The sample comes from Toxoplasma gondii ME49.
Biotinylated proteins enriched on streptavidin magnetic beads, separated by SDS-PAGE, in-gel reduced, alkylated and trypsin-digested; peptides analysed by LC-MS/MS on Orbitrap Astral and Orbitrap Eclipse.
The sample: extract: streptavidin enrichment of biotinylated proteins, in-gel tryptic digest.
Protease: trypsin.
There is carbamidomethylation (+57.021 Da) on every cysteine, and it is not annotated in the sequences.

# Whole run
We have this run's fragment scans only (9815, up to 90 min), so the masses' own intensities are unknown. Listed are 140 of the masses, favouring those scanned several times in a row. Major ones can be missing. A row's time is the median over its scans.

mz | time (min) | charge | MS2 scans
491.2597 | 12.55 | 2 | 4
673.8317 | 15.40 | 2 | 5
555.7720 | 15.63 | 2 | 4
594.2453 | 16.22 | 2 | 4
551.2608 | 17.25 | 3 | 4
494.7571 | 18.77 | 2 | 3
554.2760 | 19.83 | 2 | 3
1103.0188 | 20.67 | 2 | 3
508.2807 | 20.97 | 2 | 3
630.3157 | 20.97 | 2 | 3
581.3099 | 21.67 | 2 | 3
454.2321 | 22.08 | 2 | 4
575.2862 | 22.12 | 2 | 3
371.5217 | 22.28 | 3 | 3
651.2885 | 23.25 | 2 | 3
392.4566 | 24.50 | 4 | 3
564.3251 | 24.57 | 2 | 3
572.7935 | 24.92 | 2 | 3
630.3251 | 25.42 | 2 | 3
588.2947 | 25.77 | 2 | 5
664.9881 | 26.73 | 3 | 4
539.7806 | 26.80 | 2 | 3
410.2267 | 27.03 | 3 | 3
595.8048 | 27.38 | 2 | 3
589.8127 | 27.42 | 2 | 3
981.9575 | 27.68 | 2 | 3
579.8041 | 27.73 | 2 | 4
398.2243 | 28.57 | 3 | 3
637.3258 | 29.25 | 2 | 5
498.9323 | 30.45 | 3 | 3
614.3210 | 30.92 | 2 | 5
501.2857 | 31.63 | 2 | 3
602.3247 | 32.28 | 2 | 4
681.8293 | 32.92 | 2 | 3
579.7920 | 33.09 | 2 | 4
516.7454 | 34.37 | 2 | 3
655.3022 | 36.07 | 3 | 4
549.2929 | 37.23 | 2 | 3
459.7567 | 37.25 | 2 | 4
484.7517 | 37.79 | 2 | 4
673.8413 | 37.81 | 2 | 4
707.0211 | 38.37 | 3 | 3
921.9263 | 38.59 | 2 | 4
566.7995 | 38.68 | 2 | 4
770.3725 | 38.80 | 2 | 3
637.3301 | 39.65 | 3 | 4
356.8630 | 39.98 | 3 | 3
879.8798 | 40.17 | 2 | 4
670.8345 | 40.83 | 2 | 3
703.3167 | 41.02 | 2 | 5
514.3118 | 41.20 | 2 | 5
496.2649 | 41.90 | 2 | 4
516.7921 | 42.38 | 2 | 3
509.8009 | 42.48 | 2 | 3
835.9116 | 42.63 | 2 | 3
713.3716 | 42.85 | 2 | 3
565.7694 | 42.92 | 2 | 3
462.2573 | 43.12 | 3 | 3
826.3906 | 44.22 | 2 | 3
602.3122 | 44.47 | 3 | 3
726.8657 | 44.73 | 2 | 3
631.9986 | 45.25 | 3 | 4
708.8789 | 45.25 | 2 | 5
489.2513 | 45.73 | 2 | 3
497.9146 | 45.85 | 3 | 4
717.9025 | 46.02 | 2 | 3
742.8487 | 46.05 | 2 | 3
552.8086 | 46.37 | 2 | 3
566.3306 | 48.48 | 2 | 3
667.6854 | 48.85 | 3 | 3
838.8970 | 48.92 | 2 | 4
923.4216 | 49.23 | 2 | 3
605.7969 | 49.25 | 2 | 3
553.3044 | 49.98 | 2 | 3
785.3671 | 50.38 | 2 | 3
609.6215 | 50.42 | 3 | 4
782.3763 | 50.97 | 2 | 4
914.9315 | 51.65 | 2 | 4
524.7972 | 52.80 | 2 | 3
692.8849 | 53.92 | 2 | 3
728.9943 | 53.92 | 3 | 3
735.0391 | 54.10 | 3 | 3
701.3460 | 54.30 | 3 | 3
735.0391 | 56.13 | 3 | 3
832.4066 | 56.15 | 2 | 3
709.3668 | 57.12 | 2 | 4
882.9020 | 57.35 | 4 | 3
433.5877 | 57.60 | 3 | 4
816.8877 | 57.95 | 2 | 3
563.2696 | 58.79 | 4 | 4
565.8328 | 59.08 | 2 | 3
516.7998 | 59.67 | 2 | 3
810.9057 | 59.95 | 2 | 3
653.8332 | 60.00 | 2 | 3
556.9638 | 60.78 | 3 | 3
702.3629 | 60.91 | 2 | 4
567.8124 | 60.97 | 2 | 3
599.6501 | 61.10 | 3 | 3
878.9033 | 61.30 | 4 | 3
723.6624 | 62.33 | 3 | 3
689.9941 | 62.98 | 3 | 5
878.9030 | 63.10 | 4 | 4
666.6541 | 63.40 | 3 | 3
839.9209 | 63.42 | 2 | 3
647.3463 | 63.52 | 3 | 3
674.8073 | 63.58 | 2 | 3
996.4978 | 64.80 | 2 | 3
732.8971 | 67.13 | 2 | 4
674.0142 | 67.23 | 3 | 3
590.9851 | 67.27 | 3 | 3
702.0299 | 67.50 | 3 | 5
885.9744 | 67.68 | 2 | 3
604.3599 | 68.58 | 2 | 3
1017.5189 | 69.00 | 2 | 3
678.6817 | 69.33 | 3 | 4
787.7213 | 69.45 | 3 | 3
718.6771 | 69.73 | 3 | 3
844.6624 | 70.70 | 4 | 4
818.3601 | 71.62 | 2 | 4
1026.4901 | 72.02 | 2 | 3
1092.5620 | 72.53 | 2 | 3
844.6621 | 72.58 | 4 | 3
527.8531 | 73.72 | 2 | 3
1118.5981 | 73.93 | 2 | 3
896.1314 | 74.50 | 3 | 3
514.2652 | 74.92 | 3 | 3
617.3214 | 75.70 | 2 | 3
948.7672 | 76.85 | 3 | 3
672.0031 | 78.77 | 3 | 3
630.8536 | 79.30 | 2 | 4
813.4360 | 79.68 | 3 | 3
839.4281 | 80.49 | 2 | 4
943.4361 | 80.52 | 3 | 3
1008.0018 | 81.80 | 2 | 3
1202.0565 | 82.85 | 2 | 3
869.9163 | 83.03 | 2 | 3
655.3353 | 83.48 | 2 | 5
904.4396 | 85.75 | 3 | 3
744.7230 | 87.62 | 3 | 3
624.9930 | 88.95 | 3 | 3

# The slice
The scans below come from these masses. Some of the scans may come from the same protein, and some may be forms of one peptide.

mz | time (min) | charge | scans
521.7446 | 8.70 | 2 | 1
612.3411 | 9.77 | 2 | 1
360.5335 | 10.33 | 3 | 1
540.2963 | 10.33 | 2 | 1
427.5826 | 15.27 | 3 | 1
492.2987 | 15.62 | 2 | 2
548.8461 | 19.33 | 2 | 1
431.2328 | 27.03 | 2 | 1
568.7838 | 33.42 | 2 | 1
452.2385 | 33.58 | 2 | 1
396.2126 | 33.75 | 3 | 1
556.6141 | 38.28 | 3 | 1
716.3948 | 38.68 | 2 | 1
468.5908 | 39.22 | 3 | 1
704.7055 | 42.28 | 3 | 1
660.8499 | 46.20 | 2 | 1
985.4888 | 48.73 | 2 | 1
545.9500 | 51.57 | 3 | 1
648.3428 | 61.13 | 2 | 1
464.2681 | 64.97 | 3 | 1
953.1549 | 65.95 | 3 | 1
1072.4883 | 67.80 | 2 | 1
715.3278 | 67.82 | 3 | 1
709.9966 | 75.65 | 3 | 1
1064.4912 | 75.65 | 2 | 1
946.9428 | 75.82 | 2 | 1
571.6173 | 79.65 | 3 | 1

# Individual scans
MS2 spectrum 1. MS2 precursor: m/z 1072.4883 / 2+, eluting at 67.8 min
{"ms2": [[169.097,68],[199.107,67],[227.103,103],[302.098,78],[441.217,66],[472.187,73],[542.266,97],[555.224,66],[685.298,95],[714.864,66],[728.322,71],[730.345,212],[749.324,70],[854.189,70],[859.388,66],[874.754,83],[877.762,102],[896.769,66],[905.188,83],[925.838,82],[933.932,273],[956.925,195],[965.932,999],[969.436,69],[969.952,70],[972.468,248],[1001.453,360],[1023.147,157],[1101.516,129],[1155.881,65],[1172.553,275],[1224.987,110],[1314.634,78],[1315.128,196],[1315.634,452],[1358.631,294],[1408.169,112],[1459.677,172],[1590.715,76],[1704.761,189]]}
Peptide matches: {"AAAPEGGMTWAELESTTM[Oxidation]FK": "99%"}
Matched peaks: 441.217 -> y3 | 542.266 -> y4 | 730.345 -> y6 | 859.388 -> y7 | 972.468 -> y8 | 1101.516 -> y9 | 1172.553 -> y10 | 1358.631 -> y11 | 1459.677 -> y12 | 1590.715 -> y13 | 1704.761 -> y15 | 965.932 -> y17^2+ | 1001.453 -> y18^2+ | 685.298 -> b8 | 933.932 -> y17-CH4SO^2+ | 956.925 -> y17-H2O^2+ | 169.097 -> int. AP | 199.107 -> int. PE-CO | 227.103 -> int. PE | 472.187 -> int. PEGGM

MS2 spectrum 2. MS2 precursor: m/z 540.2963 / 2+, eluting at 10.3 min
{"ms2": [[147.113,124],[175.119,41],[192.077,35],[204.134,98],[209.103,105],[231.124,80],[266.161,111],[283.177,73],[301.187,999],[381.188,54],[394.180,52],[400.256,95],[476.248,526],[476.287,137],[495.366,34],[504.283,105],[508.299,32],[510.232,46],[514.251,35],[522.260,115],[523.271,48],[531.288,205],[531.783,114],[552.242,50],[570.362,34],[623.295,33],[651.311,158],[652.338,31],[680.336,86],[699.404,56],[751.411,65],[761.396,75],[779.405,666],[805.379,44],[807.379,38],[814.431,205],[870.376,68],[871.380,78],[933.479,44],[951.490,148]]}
Peptide matches: {"KHDEGIVPGK": "99%"}
Matched peaks: 147.113 -> y1 | 204.134 -> y2 | 301.187 -> y3 | 400.256 -> y4 | 570.362 -> y6 | 699.404 -> y7 | 814.431 -> y8 | 951.490 -> y9 | 476.248 -> y9^2+ | 266.161 -> b2 | 381.188 -> b3 | 510.232 -> b4 | 680.336 -> b6 | 779.405 -> b7 | 933.479 -> b9 | 283.177 -> y3-H2O | 761.396 -> b7-H2O | 652.338 -> a6 | 751.411 -> a7 | 531.288 -> p-H2O^2+ | 531.783 -> p-NH3^2+

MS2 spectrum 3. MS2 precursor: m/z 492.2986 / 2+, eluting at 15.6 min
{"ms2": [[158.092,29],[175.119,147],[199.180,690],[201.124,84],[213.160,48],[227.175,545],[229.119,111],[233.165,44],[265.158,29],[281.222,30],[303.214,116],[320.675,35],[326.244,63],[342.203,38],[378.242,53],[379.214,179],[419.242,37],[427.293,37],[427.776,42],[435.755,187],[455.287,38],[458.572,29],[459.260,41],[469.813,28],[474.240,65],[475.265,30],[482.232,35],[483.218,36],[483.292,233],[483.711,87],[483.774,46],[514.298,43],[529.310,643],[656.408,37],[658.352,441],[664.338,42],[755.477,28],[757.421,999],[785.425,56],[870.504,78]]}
Peptide matches: {"LLVEPEKR": "99%"}
Matched peaks: 175.119 -> y1 | 303.214 -> y2 | 529.310 -> y4 | 265.158 -> y4^2+ | 658.352 -> y5 | 757.421 -> y6 | 379.214 -> y6^2+ | 870.504 -> y7 | 435.755 -> y7^2+ | 227.175 -> b2 | 326.244 -> b3 | 455.287 -> b4 | 158.092 -> y1-NH3 | 320.675 -> y5-H2O^2+ | 199.180 -> a2 | 427.293 -> a4 | 483.292 -> p-H2O^2+ | 201.124 -> int. VE-CO | 213.160 -> int. LV | 229.119 -> int. VE | 342.203 -> int. LVE

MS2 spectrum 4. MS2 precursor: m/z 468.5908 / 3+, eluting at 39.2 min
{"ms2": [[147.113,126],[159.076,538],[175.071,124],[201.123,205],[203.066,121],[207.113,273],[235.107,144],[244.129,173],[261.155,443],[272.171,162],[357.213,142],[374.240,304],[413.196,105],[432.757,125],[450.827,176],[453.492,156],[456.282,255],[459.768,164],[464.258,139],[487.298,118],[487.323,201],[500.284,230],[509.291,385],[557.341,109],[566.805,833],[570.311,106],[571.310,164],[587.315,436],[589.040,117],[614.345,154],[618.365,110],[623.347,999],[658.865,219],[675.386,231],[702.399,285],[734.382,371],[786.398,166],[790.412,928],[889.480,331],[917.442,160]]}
Peptide matches: {"SAIDKVN[Deamidated]GMLIGGK": "99%"}
Matched peaks: 147.113 -> y1 | 261.155 -> y3 | 374.240 -> y4 | 487.323 -> y5 | 618.365 -> y6 | 675.386 -> y7 | 790.412 -> y8 | 889.480 -> y9 | 509.291 -> y10^2+ | 566.805 -> y11^2+ | 623.347 -> y12^2+ | 658.865 -> y13^2+ | 159.076 -> b2 | 614.345 -> b6 | 786.398 -> b8 | 917.442 -> b9 | 244.129 -> y3-NH3 | 357.213 -> y4-NH3 | 456.282 -> int. IDKV

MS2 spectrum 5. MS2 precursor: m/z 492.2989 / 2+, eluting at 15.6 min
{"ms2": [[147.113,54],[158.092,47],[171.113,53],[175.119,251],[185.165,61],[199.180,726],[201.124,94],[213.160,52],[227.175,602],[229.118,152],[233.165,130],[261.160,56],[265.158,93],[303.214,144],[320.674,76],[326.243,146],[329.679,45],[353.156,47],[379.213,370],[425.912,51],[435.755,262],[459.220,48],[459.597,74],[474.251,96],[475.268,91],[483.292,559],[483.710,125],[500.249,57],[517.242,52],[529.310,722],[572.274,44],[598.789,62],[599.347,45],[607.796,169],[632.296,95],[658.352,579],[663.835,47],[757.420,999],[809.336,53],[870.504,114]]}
The same precursor as scan 3 and at about the same time. The peaks in common include scan 3's y2, y4, y4^2+, y5, y6, y6^2+, y7 and y7^2+.
Peptide matches: {"LLVEPEKR": "99%"}
Matched peaks: 175.119 -> y1 | 303.214 -> y2 | 529.310 -> y4 | 265.158 -> y4^2+ | 658.352 -> y5 | 329.679 -> y5^2+ | 757.420 -> y6 | 379.213 -> y6^2+ | 870.504 -> y7 | 435.755 -> y7^2+ | 227.175 -> b2 | 326.243 -> b3 | 158.092 -> y1-NH3 | 320.674 -> y5-H2O^2+ | 199.180 -> a2 | 483.292 -> p-H2O^2+ | 185.165 -> int. LV-CO | 201.124 -> int. VE-CO | 213.160 -> int. LV | 229.118 -> int. VE

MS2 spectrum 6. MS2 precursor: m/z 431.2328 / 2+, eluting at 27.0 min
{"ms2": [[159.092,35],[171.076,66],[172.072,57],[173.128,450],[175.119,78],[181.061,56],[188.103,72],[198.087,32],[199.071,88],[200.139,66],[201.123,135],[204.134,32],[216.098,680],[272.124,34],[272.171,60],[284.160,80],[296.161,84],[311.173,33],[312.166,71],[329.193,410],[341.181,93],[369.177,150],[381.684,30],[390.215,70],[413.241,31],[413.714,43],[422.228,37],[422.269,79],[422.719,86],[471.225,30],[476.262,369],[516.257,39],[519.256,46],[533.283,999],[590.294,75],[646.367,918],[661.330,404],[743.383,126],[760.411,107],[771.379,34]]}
Peptide matches: {"TNLGFGPR": "99%"}
Matched peaks: 175.119 -> y1 | 272.171 -> y2 | 329.193 -> y3 | 476.262 -> y4 | 533.283 -> y5 | 646.367 -> y6 | 760.411 -> y7 | 216.098 -> b2 | 590.294 -> b6 | 312.166 -> y3-NH3 | 516.257 -> y5-NH3 | 743.383 -> y7-NH3 | 198.087 -> b2-H2O | 199.071 -> b2-NH3 | 311.173 -> b3-H2O | 369.177 -> b4-NH3 | 188.103 -> a2 | 422.228 -> p-H2O^2+ | 422.719 -> p-NH3^2+

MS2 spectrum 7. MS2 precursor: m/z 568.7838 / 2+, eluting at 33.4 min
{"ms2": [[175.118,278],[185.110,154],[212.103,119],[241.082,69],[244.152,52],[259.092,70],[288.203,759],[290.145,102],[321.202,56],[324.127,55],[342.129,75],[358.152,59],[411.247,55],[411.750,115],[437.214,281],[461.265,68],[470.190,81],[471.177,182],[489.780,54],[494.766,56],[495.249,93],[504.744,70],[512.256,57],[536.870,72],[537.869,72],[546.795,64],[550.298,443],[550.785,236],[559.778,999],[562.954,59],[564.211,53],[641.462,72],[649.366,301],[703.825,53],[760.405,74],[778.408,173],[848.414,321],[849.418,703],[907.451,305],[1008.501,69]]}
Peptide matches: {"QTEEVIFDR": "99%"}
Matched peaks: 175.118 -> y1 | 290.145 -> y2 | 437.214 -> y3 | 550.298 -> y4 | 649.366 -> y5 | 778.408 -> y6 | 907.451 -> y7 | 1008.501 -> y8 | 760.405 -> y6-H2O | 212.103 -> b2-H2O | 342.129 -> b3-NH3 | 470.190 -> b4-H2O | 559.778 -> p-H2O^2+ | 241.082 -> int. EE-H2O | 259.092 -> int. EE

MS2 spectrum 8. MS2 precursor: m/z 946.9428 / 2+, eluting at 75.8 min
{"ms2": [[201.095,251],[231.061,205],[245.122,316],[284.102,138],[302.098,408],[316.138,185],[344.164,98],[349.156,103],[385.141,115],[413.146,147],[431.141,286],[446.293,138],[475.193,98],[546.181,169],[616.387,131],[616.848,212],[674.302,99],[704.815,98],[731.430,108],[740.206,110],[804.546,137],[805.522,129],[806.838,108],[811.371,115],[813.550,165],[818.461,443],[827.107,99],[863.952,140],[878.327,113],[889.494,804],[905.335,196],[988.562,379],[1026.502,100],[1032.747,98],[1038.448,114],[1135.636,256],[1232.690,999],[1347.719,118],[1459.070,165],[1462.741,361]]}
Peptide matches: {"DDAEDDPFVASDVASVLK": "99%"}
Matched peaks: 446.293 -> y4 | 731.430 -> y7 | 818.461 -> y8 | 889.494 -> y9 | 988.562 -> y10 | 1135.636 -> y11 | 1232.690 -> y12 | 616.848 -> y12^2+ | 1347.719 -> y13 | 1462.741 -> y14 | 231.061 -> b2 | 302.098 -> b3 | 431.141 -> b4

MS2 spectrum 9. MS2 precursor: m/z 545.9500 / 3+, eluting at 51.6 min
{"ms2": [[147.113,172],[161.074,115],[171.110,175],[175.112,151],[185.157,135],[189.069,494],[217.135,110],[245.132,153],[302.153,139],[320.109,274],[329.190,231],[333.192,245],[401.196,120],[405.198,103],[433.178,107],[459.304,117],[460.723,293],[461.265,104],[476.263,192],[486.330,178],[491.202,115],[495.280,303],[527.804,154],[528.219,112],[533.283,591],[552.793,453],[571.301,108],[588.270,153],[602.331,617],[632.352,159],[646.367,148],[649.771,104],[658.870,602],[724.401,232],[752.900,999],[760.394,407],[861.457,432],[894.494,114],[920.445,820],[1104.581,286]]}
Relative to scan 6, the neutral mass is about 774.38 Da heavier. Shared peaks include scan 6's y3, y4, y5 and y6.
Peptide matches: {"MGMLVDKTNLGFGPR": "99%"}
Matched peaks: 329.190 -> y3 | 476.263 -> y4 | 533.283 -> y5 | 646.367 -> y6 | 861.457 -> y8 | 495.280 -> y9^2+ | 1104.581 -> y10 | 552.793 -> y10^2+ | 602.331 -> y11^2+ | 658.870 -> y12^2+ | 752.900 -> y14^2+ | 189.069 -> b2 | 320.109 -> b3 | 161.074 -> a2 | 217.135 -> int. ML-CO | 245.132 -> int. ML | 302.153 -> int. GML

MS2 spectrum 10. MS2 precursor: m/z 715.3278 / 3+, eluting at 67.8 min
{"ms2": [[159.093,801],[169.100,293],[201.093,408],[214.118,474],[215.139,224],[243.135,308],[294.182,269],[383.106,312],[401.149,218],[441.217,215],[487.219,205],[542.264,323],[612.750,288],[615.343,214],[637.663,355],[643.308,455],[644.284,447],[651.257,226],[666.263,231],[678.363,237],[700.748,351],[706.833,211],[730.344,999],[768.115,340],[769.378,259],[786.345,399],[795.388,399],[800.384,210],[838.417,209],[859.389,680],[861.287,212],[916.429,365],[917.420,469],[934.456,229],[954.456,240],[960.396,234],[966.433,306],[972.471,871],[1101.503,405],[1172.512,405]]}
The same neutral mass as scan 1, at another charge and at about the same time. Recurring here: scan 1's y3, y4, y6, y7, y8 and y9.
Peptide matches: {"AAAPEGGMTWAELESTTM[Oxidation]FK": "99%"}
Matched peaks: 294.182 -> y2 | 441.217 -> y3 | 542.264 -> y4 | 643.308 -> y5 | 730.344 -> y6 | 859.389 -> y7 | 972.471 -> y8 | 1101.503 -> y9 | 214.118 -> b3 | 786.345 -> b9 | 1172.512 -> b12 | 795.388 -> y7-CH4SO | 954.456 -> y8-H2O | 215.139 -> int. EL-CO | 243.135 -> int. EL | 159.093 -> imm. W

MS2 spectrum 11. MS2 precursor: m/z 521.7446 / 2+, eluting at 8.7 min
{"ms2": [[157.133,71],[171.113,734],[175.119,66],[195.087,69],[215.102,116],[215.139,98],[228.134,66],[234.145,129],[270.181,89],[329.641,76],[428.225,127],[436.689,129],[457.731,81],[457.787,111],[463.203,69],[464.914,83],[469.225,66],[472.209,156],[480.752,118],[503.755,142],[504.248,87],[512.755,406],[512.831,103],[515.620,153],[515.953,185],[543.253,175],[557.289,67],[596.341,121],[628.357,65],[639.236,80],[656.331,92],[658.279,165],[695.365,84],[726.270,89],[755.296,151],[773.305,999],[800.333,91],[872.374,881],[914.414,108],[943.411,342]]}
Peptide matches: {"VAVDDN[Deamidated]GHSK": "99%"}
Matched peaks: 234.145 -> y2 | 428.225 -> y4 | 543.253 -> y5 | 658.279 -> y6 | 329.641 -> y6^2+ | 773.305 -> y7 | 872.374 -> y8 | 436.689 -> y8^2+ | 943.411 -> y9 | 472.209 -> y9^2+ | 171.113 -> b2 | 270.181 -> b3 | 755.296 -> y7-H2O | 463.203 -> y9-H2O^2+ | 195.087 -> int. GH | 215.102 -> int. VD

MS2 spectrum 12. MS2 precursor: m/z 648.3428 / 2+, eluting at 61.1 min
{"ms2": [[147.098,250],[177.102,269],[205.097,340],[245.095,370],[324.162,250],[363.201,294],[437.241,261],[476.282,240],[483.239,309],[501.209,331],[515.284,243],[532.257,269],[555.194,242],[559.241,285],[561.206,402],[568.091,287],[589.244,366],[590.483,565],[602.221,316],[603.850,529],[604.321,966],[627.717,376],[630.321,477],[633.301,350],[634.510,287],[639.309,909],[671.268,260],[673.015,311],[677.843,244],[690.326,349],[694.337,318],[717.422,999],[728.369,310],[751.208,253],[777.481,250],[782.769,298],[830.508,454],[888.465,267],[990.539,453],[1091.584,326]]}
Peptide matches: {"GFTCLLQLSTR": "99%"}
Matched peaks: 363.201 -> y3 | 476.282 -> y4 | 717.422 -> y6 | 830.508 -> y7 | 990.539 -> y8 | 1091.584 -> y9 | 205.097 -> b2 | 177.102 -> a2

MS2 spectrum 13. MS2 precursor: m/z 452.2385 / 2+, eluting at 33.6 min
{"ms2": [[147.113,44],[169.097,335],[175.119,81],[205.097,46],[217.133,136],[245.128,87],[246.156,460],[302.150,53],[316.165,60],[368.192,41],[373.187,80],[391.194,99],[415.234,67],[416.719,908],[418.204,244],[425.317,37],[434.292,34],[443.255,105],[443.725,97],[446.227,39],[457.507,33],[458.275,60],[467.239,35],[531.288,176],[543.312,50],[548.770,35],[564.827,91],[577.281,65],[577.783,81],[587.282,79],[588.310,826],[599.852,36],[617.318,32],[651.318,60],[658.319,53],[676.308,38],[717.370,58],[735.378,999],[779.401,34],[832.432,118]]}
Peptide matches: {"APFGLGDAR": "99%"}
Matched peaks: 175.119 -> y1 | 246.156 -> y2 | 418.204 -> y4 | 531.288 -> y5 | 588.310 -> y6 | 735.378 -> y7 | 368.192 -> y7^2+ | 832.432 -> y8 | 416.719 -> y8^2+ | 169.097 -> b2 | 316.165 -> b3 | 373.187 -> b4 | 658.319 -> b7 | 717.370 -> y7-H2O | 443.725 -> p-NH3^2+ | 205.097 -> int. FG | 217.133 -> int. PF-CO | 245.128 -> int. PF | 302.150 -> int. PFG | 415.234 -> int. PFGL | 587.282 -> int. PFGLGD

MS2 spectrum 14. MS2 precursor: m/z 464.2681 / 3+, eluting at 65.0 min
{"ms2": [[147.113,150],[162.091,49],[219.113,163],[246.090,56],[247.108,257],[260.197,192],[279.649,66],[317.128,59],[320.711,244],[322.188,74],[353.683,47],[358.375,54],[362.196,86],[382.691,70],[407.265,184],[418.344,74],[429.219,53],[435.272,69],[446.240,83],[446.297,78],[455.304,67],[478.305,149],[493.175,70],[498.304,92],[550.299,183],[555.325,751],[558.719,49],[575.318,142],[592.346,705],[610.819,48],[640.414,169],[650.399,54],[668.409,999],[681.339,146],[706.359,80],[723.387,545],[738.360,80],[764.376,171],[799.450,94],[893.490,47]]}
Peptide matches: {"VRIEGLMNAFLK": "99%"}
Matched peaks: 147.113 -> y1 | 260.197 -> y2 | 407.265 -> y3 | 478.305 -> y4 | 592.346 -> y5 | 723.387 -> y6 | 362.196 -> y6^2+ | 893.490 -> y8 | 498.304 -> b4 | 555.325 -> b5 | 668.409 -> b6 | 799.450 -> b7 | 575.318 -> y5-NH3 | 706.359 -> y6-NH3 | 353.683 -> y6-NH3^2+ | 650.399 -> b6-H2O | 640.414 -> a6 | 219.113 -> int. AF | 246.090 -> int. MN | 317.128 -> int. MNA | 446.240 -> int. NAFL

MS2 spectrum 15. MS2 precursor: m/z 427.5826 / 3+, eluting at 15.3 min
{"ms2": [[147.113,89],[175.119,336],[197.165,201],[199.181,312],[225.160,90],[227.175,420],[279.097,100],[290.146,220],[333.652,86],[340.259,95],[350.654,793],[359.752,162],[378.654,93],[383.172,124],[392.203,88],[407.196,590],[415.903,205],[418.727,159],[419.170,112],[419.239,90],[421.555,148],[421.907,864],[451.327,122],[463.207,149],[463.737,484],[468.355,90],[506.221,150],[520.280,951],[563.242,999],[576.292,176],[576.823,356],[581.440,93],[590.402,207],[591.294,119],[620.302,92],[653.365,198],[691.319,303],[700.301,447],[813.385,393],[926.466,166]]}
Peptide matches: {"KILIIHGSEDR": "99%"}
Matched peaks: 175.119 -> y1 | 290.146 -> y2 | 506.221 -> y4 | 563.242 -> y5 | 700.301 -> y6 | 350.654 -> y6^2+ | 813.385 -> y7 | 407.196 -> y7^2+ | 926.466 -> y8 | 463.737 -> y8^2+ | 520.280 -> y9^2+ | 576.823 -> y10^2+ | 468.355 -> b4 | 581.440 -> b5 | 359.752 -> b6^2+ | 225.160 -> b2-NH3 | 451.327 -> b4-NH3 | 421.907 -> p-NH3^3+ | 199.181 -> int. IL-CO | 227.175 -> int. IL | 340.259 -> int. ILI

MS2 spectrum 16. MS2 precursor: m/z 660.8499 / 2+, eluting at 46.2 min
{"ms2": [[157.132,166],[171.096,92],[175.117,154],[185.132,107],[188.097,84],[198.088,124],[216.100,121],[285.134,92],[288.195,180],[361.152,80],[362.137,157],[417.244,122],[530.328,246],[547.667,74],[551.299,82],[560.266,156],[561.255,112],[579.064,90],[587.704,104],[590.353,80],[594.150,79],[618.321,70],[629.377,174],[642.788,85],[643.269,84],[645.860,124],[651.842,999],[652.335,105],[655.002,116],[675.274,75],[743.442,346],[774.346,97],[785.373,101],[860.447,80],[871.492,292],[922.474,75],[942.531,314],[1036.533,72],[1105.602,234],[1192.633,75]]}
Peptide matches: {"QSYAQNVLELR": "99%"}
Matched peaks: 175.117 -> y1 | 417.244 -> y3 | 530.328 -> y4 | 743.442 -> y6 | 871.492 -> y7 | 942.531 -> y8 | 1105.602 -> y9 | 1192.633 -> y10 | 216.100 -> b2 | 198.088 -> b2-H2O | 361.152 -> b3-H2O | 362.137 -> b3-NH3 | 675.274 -> b6-NH3 | 774.346 -> b7-NH3 | 651.842 -> p-H2O^2+ | 652.335 -> p-NH3^2+

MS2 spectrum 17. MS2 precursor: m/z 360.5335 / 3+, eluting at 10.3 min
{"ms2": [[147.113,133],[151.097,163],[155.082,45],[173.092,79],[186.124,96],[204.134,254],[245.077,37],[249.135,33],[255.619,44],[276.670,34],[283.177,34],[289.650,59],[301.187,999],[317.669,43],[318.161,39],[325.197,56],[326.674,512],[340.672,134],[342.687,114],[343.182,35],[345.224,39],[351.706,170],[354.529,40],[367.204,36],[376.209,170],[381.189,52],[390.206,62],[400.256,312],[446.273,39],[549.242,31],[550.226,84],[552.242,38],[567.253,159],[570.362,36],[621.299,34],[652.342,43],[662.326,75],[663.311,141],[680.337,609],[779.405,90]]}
Same neutral mass as scan 2, in a different charge state and at about the same time. The peaks in common include that scan's b3, b6, b7, y1, y2, y3, y4 and y6.
Peptide matches: {"KHDEGIVPGK": "99%"}
Matched peaks: 147.113 -> y1 | 204.134 -> y2 | 301.187 -> y3 | 151.097 -> y3^2+ | 400.256 -> y4 | 570.362 -> y6 | 381.189 -> b3 | 255.619 -> b4^2+ | 567.253 -> b5 | 680.337 -> b6 | 340.672 -> b6^2+ | 779.405 -> b7 | 390.206 -> b7^2+ | 186.124 -> y2-H2O | 283.177 -> y3-H2O | 249.135 -> b2-NH3 | 549.242 -> b5-H2O | 550.226 -> b5-NH3 | 662.326 -> b6-H2O | 663.311 -> b6-NH3 | 652.342 -> a6 | 354.529 -> p-H2O^3+ | 155.082 -> int. PG | 245.077 -> int. DE

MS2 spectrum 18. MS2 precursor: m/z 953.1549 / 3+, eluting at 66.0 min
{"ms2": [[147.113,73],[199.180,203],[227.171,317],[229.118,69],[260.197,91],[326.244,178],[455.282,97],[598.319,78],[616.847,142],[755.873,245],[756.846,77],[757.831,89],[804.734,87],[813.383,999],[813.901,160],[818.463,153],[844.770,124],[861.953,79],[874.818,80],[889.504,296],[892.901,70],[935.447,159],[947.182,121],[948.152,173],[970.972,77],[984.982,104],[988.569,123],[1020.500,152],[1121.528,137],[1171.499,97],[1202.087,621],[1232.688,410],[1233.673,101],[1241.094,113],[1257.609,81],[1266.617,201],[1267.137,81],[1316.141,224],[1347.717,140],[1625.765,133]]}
Compared with scan 8, this peptide measures about 964.57 Da heavier. The peaks in common include that scan's y8, y9, y10, y12, y12^2+ and y13.
Peptide matches: {"LLVEPEKRDDAEDDPFVASDVASVLK": "90%"}
Matched peaks: 147.113 -> y1 | 260.197 -> y2 | 818.463 -> y8 | 889.504 -> y9 | 988.569 -> y10 | 1232.688 -> y12 | 616.847 -> y12^2+ | 1347.717 -> y13 | 1202.087 -> y22^2+ | 1266.617 -> y23^2+ | 1316.141 -> y24^2+ | 326.244 -> b3 | 455.282 -> b4 | 598.319 -> b10^2+ | 755.873 -> b13^2+ | 1625.765 -> b14 | 813.383 -> b14^2+ | 935.447 -> b16^2+ | 984.982 -> b17^2+ | 1020.500 -> b18^2+ | 1121.528 -> b20^2+ | 1257.609 -> y23-H2O^2+ | 1241.094 -> b23-H2O^2+ | 199.180 -> a2 | 229.118 -> int. VE

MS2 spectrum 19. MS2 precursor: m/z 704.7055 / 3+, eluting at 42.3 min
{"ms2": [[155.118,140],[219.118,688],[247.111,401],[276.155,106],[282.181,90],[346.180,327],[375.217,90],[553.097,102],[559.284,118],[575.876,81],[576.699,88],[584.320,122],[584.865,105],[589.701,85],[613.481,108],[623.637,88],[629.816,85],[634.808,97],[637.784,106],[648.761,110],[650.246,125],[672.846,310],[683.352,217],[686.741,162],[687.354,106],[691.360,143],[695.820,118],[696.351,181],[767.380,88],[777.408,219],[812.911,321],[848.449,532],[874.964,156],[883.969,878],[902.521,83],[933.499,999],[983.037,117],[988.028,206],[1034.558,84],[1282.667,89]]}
Peptide matches: {"M[Oxidation]VVAAAGDVDHKELTALVEK": "90%"}
Matched peaks: 276.155 -> y2 | 902.521 -> y8 | 777.408 -> y14^2+ | 848.449 -> y16^2+ | 883.969 -> y17^2+ | 933.499 -> y18^2+ | 983.037 -> y19^2+ | 247.111 -> b2 | 346.180 -> b3 | 559.284 -> b6 | 812.911 -> b16^2+ | 874.964 -> y17-H2O^2+ | 282.181 -> b3-CH4SO | 219.118 -> a2

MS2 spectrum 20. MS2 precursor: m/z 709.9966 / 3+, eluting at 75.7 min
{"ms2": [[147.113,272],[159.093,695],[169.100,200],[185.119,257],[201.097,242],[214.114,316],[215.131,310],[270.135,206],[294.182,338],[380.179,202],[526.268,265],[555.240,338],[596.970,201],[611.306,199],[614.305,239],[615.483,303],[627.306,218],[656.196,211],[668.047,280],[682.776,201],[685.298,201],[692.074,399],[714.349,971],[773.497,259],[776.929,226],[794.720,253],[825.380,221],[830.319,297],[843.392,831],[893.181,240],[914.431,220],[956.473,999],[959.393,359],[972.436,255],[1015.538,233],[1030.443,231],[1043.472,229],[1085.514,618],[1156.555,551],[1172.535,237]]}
Against scan 10, the neutral mass is about 15.99 Da lighter. Recurring here: that scan's y2. Shifted by that mass: scan 10's y4 to 526.268, y5 to 627.306, y6 to 714.349, y7 to 843.392, y8 to 956.473.
Peptide matches: {"AAAPEGGMTWAELESTTMFK": "99%"}
Matched peaks: 147.113 -> y1 | 294.182 -> y2 | 526.268 -> y4 | 627.306 -> y5 | 714.349 -> y6 | 843.392 -> y7 | 956.473 -> y8 | 1085.514 -> y9 | 1156.555 -> y10 | 685.298 -> b8 | 972.436 -> b10 | 1043.472 -> b11 | 825.380 -> y7-H2O | 159.093 -> imm. W

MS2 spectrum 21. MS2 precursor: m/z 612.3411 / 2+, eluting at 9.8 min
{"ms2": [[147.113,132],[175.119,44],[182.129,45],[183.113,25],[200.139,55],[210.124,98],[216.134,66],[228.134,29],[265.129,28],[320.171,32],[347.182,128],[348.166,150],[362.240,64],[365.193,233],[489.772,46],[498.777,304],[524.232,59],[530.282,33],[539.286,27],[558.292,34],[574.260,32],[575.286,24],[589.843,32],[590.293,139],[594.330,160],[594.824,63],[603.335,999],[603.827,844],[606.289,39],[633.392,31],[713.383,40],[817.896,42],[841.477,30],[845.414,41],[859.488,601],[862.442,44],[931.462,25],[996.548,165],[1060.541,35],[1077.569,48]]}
Peptide matches: {"QVHPETGISKK": "99%"}
Matched peaks: 147.113 -> y1 | 362.240 -> y3 | 633.392 -> y6 | 859.488 -> y8 | 996.548 -> y9 | 498.777 -> y9^2+ | 228.134 -> b2 | 365.193 -> b3 | 862.442 -> b8 | 1077.569 -> b10 | 539.286 -> b10^2+ | 841.477 -> y8-H2O | 489.772 -> y9-H2O^2+ | 210.124 -> b2-H2O | 347.182 -> b3-H2O | 348.166 -> b3-NH3 | 574.260 -> b5-NH3 | 845.414 -> b8-NH3 | 931.462 -> b9-H2O | 1060.541 -> b10-NH3 | 530.282 -> b10-H2O^2+ | 200.139 -> a2 | 603.335 -> p-H2O^2+ | 603.827 -> p-NH3^2+ | 216.134 -> int. SK

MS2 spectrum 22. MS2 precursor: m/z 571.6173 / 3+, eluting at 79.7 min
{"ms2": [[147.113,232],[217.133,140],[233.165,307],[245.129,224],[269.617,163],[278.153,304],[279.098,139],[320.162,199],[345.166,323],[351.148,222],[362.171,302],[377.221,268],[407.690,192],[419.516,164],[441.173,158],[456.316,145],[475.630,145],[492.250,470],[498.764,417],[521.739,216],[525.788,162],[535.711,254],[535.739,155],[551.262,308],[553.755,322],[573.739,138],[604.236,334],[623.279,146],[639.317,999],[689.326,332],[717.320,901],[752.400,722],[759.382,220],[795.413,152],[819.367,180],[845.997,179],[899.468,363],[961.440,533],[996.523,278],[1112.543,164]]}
Peptide matches: {"SDTHYLPFIFDVMK": "99%"}
Matched peaks: 147.113 -> y1 | 278.153 -> y2 | 377.221 -> y3 | 492.250 -> y4 | 639.317 -> y5 | 320.162 -> y5^2+ | 752.400 -> y6 | 899.468 -> y7 | 996.523 -> y8 | 498.764 -> y8^2+ | 441.173 -> b4 | 604.236 -> b5 | 717.320 -> b6 | 407.690 -> b7^2+ | 961.440 -> b8 | 689.326 -> a6 | 217.133 -> int. PF-CO | 245.129 -> int. PF | 362.171 -> int. FDV

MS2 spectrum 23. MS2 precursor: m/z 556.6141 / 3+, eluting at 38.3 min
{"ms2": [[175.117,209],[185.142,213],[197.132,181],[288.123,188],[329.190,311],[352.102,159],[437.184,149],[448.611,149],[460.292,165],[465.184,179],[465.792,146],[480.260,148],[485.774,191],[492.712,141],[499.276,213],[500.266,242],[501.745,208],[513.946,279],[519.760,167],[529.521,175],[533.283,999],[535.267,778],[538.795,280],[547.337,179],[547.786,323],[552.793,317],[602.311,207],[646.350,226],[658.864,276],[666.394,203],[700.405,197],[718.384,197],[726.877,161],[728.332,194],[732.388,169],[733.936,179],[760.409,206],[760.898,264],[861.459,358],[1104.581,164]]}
Against scan 9, this peptide measures about 31.99 Da heavier. Shared peaks include that scan's y3, y5, y8, y10, y10^2+ and y12^2+. Shifted by that mass: that scan's b3 to 352.102.
Peptide matches: {"M[Oxidation]GM[Oxidation]LVDKTNLGFGPR": "99%"}
Matched peaks: 175.117 -> y1 | 329.190 -> y3 | 533.283 -> y5 | 760.409 -> y7 | 861.459 -> y8 | 1104.581 -> y10 | 552.793 -> y10^2+ | 658.864 -> y12^2+ | 732.388 -> y13^2+ | 760.898 -> y14^2+ | 352.102 -> b3 | 465.184 -> b4

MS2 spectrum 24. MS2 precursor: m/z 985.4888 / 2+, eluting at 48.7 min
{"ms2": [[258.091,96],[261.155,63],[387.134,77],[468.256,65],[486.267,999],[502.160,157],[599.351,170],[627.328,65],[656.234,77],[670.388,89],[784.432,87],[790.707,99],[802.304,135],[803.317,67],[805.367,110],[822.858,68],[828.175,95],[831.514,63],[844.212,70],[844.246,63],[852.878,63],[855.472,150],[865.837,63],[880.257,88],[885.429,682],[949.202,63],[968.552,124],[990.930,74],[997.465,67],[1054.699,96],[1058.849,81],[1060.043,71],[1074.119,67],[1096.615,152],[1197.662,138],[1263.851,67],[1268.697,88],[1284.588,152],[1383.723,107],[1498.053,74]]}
Peptide matches: {"TVPCEDATQLANALPQNK": "99%"}
Matched peaks: 261.155 -> y2 | 486.267 -> y4 | 599.351 -> y5 | 670.388 -> y6 | 784.432 -> y7 | 855.472 -> y8 | 968.552 -> y9 | 1096.615 -> y10 | 1197.662 -> y11 | 1268.697 -> y12 | 1383.723 -> y13 | 885.429 -> y16^2+ | 468.256 -> y4-H2O | 258.091 -> int. PC | 387.134 -> int. PCE | 502.160 -> int. PCED

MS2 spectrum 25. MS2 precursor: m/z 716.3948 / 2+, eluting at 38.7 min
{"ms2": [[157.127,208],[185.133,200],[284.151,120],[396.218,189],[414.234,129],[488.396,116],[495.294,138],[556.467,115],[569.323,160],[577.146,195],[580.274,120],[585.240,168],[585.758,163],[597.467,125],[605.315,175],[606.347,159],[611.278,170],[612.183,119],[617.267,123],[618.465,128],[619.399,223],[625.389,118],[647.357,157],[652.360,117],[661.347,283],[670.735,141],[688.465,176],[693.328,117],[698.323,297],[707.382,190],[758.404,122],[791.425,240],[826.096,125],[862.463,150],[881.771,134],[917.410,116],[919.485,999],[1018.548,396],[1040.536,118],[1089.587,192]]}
Peptide matches: {"ALGTAVGASVETTVR": "90%"}
Matched peaks: 791.425 -> y7 | 396.218 -> y7^2+ | 862.463 -> y8 | 919.485 -> y9 | 1018.548 -> y10 | 1089.587 -> y11 | 414.234 -> b5 | 495.294 -> b6-H2O | 707.382 -> p-H2O^2+

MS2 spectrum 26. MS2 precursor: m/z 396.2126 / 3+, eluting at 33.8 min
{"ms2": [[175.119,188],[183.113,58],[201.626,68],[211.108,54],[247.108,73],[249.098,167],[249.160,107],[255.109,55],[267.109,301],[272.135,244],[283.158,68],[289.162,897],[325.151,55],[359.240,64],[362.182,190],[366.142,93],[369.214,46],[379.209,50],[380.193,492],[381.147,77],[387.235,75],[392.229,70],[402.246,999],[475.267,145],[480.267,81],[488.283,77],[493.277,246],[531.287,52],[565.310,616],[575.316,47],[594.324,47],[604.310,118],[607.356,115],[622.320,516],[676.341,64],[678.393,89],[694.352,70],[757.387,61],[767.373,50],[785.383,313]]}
Peptide matches: {"EHILEYINR": "99%"}
Matched peaks: 175.119 -> y1 | 289.162 -> y2 | 402.246 -> y3 | 201.626 -> y3^2+ | 565.310 -> y4 | 283.158 -> y4^2+ | 694.352 -> y5 | 267.109 -> b2 | 380.193 -> b3 | 493.277 -> b4 | 622.320 -> b5 | 785.383 -> b6 | 272.135 -> y2-NH3 | 676.341 -> y5-H2O | 249.098 -> b2-H2O | 362.182 -> b3-H2O | 475.267 -> b4-H2O | 604.310 -> b5-H2O | 767.373 -> b6-H2O | 594.324 -> a5 | 757.387 -> a6

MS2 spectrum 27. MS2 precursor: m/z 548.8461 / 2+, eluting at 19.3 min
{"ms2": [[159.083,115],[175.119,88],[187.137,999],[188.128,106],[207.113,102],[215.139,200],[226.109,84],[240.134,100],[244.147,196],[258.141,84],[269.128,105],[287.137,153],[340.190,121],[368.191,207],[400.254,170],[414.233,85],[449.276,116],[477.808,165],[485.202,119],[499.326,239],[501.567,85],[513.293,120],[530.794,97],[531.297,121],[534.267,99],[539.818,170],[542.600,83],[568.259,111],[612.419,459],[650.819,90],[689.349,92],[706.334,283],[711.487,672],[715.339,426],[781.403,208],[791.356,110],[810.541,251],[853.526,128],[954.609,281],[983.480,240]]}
Peptide matches: {"AAGSVVLVRPK": "99%"}
Matched peaks: 612.419 -> y5 | 711.487 -> y6 | 954.609 -> y9 | 477.808 -> y9^2+ | 287.137 -> b4 | 853.526 -> b9 | 368.191 -> b5-H2O

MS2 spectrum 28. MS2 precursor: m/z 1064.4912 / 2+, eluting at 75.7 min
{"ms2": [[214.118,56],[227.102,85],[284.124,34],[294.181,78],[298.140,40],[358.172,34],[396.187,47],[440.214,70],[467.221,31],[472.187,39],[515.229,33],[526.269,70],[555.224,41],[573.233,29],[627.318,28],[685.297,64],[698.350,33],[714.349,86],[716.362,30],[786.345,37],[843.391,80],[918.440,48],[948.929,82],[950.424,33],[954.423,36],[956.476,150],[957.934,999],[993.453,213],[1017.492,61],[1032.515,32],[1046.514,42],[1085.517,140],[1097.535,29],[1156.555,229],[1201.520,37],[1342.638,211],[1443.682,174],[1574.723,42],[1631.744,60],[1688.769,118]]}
The same neutral mass as scan 20, at another charge and at about the same time. The peaks in common include scan 20's y2, y4, y5, y6, y7, y8, y9 and y10.
Peptide matches: {"AAAPEGGMTWAELESTTMFK": "99%"}
Matched peaks: 294.181 -> y2 | 526.269 -> y4 | 627.318 -> y5 | 714.349 -> y6 | 843.391 -> y7 | 956.476 -> y8 | 1085.517 -> y9 | 1156.555 -> y10 | 1342.638 -> y11 | 1443.682 -> y12 | 1574.723 -> y13 | 1631.744 -> y14 | 1688.769 -> y15 | 957.934 -> y17^2+ | 993.453 -> y18^2+ | 214.118 -> b3 | 440.214 -> b5 | 685.297 -> b8 | 786.345 -> b9 | 948.929 -> y17-H2O^2+ | 227.102 -> int. PE | 284.124 -> int. PEG | 298.140 -> int. APE | 472.187 -> int. PEGGM | 573.233 -> int. PEGGMT

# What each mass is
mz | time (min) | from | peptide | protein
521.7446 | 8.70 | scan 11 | VAVDDN[Deamidated]GHSK | Polyadenylate-binding protein (S8GEW7)
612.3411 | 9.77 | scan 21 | QVHPETGISKK | Histone H2B (A0A125YHE2)
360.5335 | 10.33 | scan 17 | KHDEGIVPGK | Peptidase M16 family potein, putative (A0A125YS93)
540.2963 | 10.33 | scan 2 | KHDEGIVPGK | Peptidase M16 family potein, putative (A0A125YS93)
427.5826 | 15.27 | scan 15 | KILIIHGSEDR | Hydrolase, alpha/beta fold family protein (A0A125YZJ1)
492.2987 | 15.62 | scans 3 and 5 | LLVEPEKR | Redoxin domain-containing protein (A0A125YMB2)
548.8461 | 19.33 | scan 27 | AAGSVVLVRPK | Uncharacterized protein (A0A125YNL3)
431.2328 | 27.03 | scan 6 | TNLGFGPR | Redoxin domain-containing protein (A0A125YMB2)
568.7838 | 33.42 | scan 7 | QTEEVIFDR | Peptidase M16 family potein, putative (A0A125YS93)
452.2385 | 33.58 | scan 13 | APFGLGDAR | Coatomer subunit delta (S8F7Y2)
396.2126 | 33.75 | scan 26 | EHILEYINR | Peptidase M16 family potein, putative (A0A125YS93)
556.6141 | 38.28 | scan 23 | M[Oxidation]GM[Oxidation]LVDKTNLGFGPR | Redoxin domain-containing protein (A0A125YMB2)
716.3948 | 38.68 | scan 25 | ALGTAVGASVETTVR | Coatomer subunit delta (S8F7Y2)
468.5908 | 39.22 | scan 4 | SAIDKVN[Deamidated]GMLIGGK | Polyadenylate-binding protein (S8GEW7)
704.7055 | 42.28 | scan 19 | M[Oxidation]VVAAAGDVDHKELTALVEK | Peptidase M16 family potein, putative (A0A125YS93)
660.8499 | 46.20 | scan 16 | QSYAQNVLELR | Coatomer subunit delta (S8F7Y2)
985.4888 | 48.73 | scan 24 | TVPCEDATQLANALPQNK | Hydrolase, alpha/beta fold family protein (A0A125YZJ1)
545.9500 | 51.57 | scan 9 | MGMLVDKTNLGFGPR | Redoxin domain-containing protein (A0A125YMB2)
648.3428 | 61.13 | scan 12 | GFTCLLQLSTR | 3'-5' exonuclease domain-containing protein (S8ENK1)
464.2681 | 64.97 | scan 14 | VRIEGLMNAFLK | Coatomer subunit delta (S8F7Y2)
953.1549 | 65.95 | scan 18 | LLVEPEKRDDAEDDPFVASDVASVLK | Redoxin domain-containing protein (A0A125YMB2)
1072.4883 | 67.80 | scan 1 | AAAPEGGMTWAELESTTM[Oxidation]FK | Redoxin domain-containing protein (A0A125YMB2)
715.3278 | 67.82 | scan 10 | AAAPEGGMTWAELESTTM[Oxidation]FK | Redoxin domain-containing protein (A0A125YMB2)
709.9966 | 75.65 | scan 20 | AAAPEGGMTWAELESTTMFK | Redoxin domain-containing protein (A0A125YMB2)
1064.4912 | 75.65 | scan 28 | AAAPEGGMTWAELESTTMFK | Redoxin domain-containing protein (A0A125YMB2)
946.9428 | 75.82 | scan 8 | DDAEDDPFVASDVASVLK | Redoxin domain-containing protein (A0A125YMB2)
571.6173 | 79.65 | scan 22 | SDTHYLPFIFDVMK | 3'-5' exonuclease domain-containing protein (S8ENK1)

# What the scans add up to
- Scans 1, 3, 5, 6, 8, 9, 10, 18, 20, 23 and 28: 6 peptides of Redoxin domain-containing protein (TGME49_286630, A0A125YMB2). These scans cover residues 130-149, 226-240 and 256-281 of its 292 residues.
- Scans 2, 7, 17, 19 and 26: 4 peptides of Peptidase M16 family potein, putative (TGME49_236210, A0A125YS93). These scans cover residues 200-208, 236-244, 251-270 and 339-348 of its 509 residues.
- Scans 4 and 11: 2 peptides of Polyadenylate-binding protein (TGME49_224850, S8GEW7). These scans cover residues 202-211 and 226-239 of its 768 residues.
- Scans 12 and 22: 2 peptides of 3'-5' exonuclease domain-containing protein (TGME49_246970, S8ENK1). These scans cover residues 499-509 and 615-628 of its 1353 residues.
- Scans 13, 14, 16 and 25: 4 peptides of Coatomer subunit delta (TGME49_221522, S8F7Y2). These scans cover residues 18-29, 263-271, 288-302 and 398-408 of its 571 residues.
- Scans 15 and 24: 2 peptides of Hydrolase, alpha/beta fold family protein (TGME49_267050, A0A125YZJ1). These scans cover residues 239-267 of its 308 residues.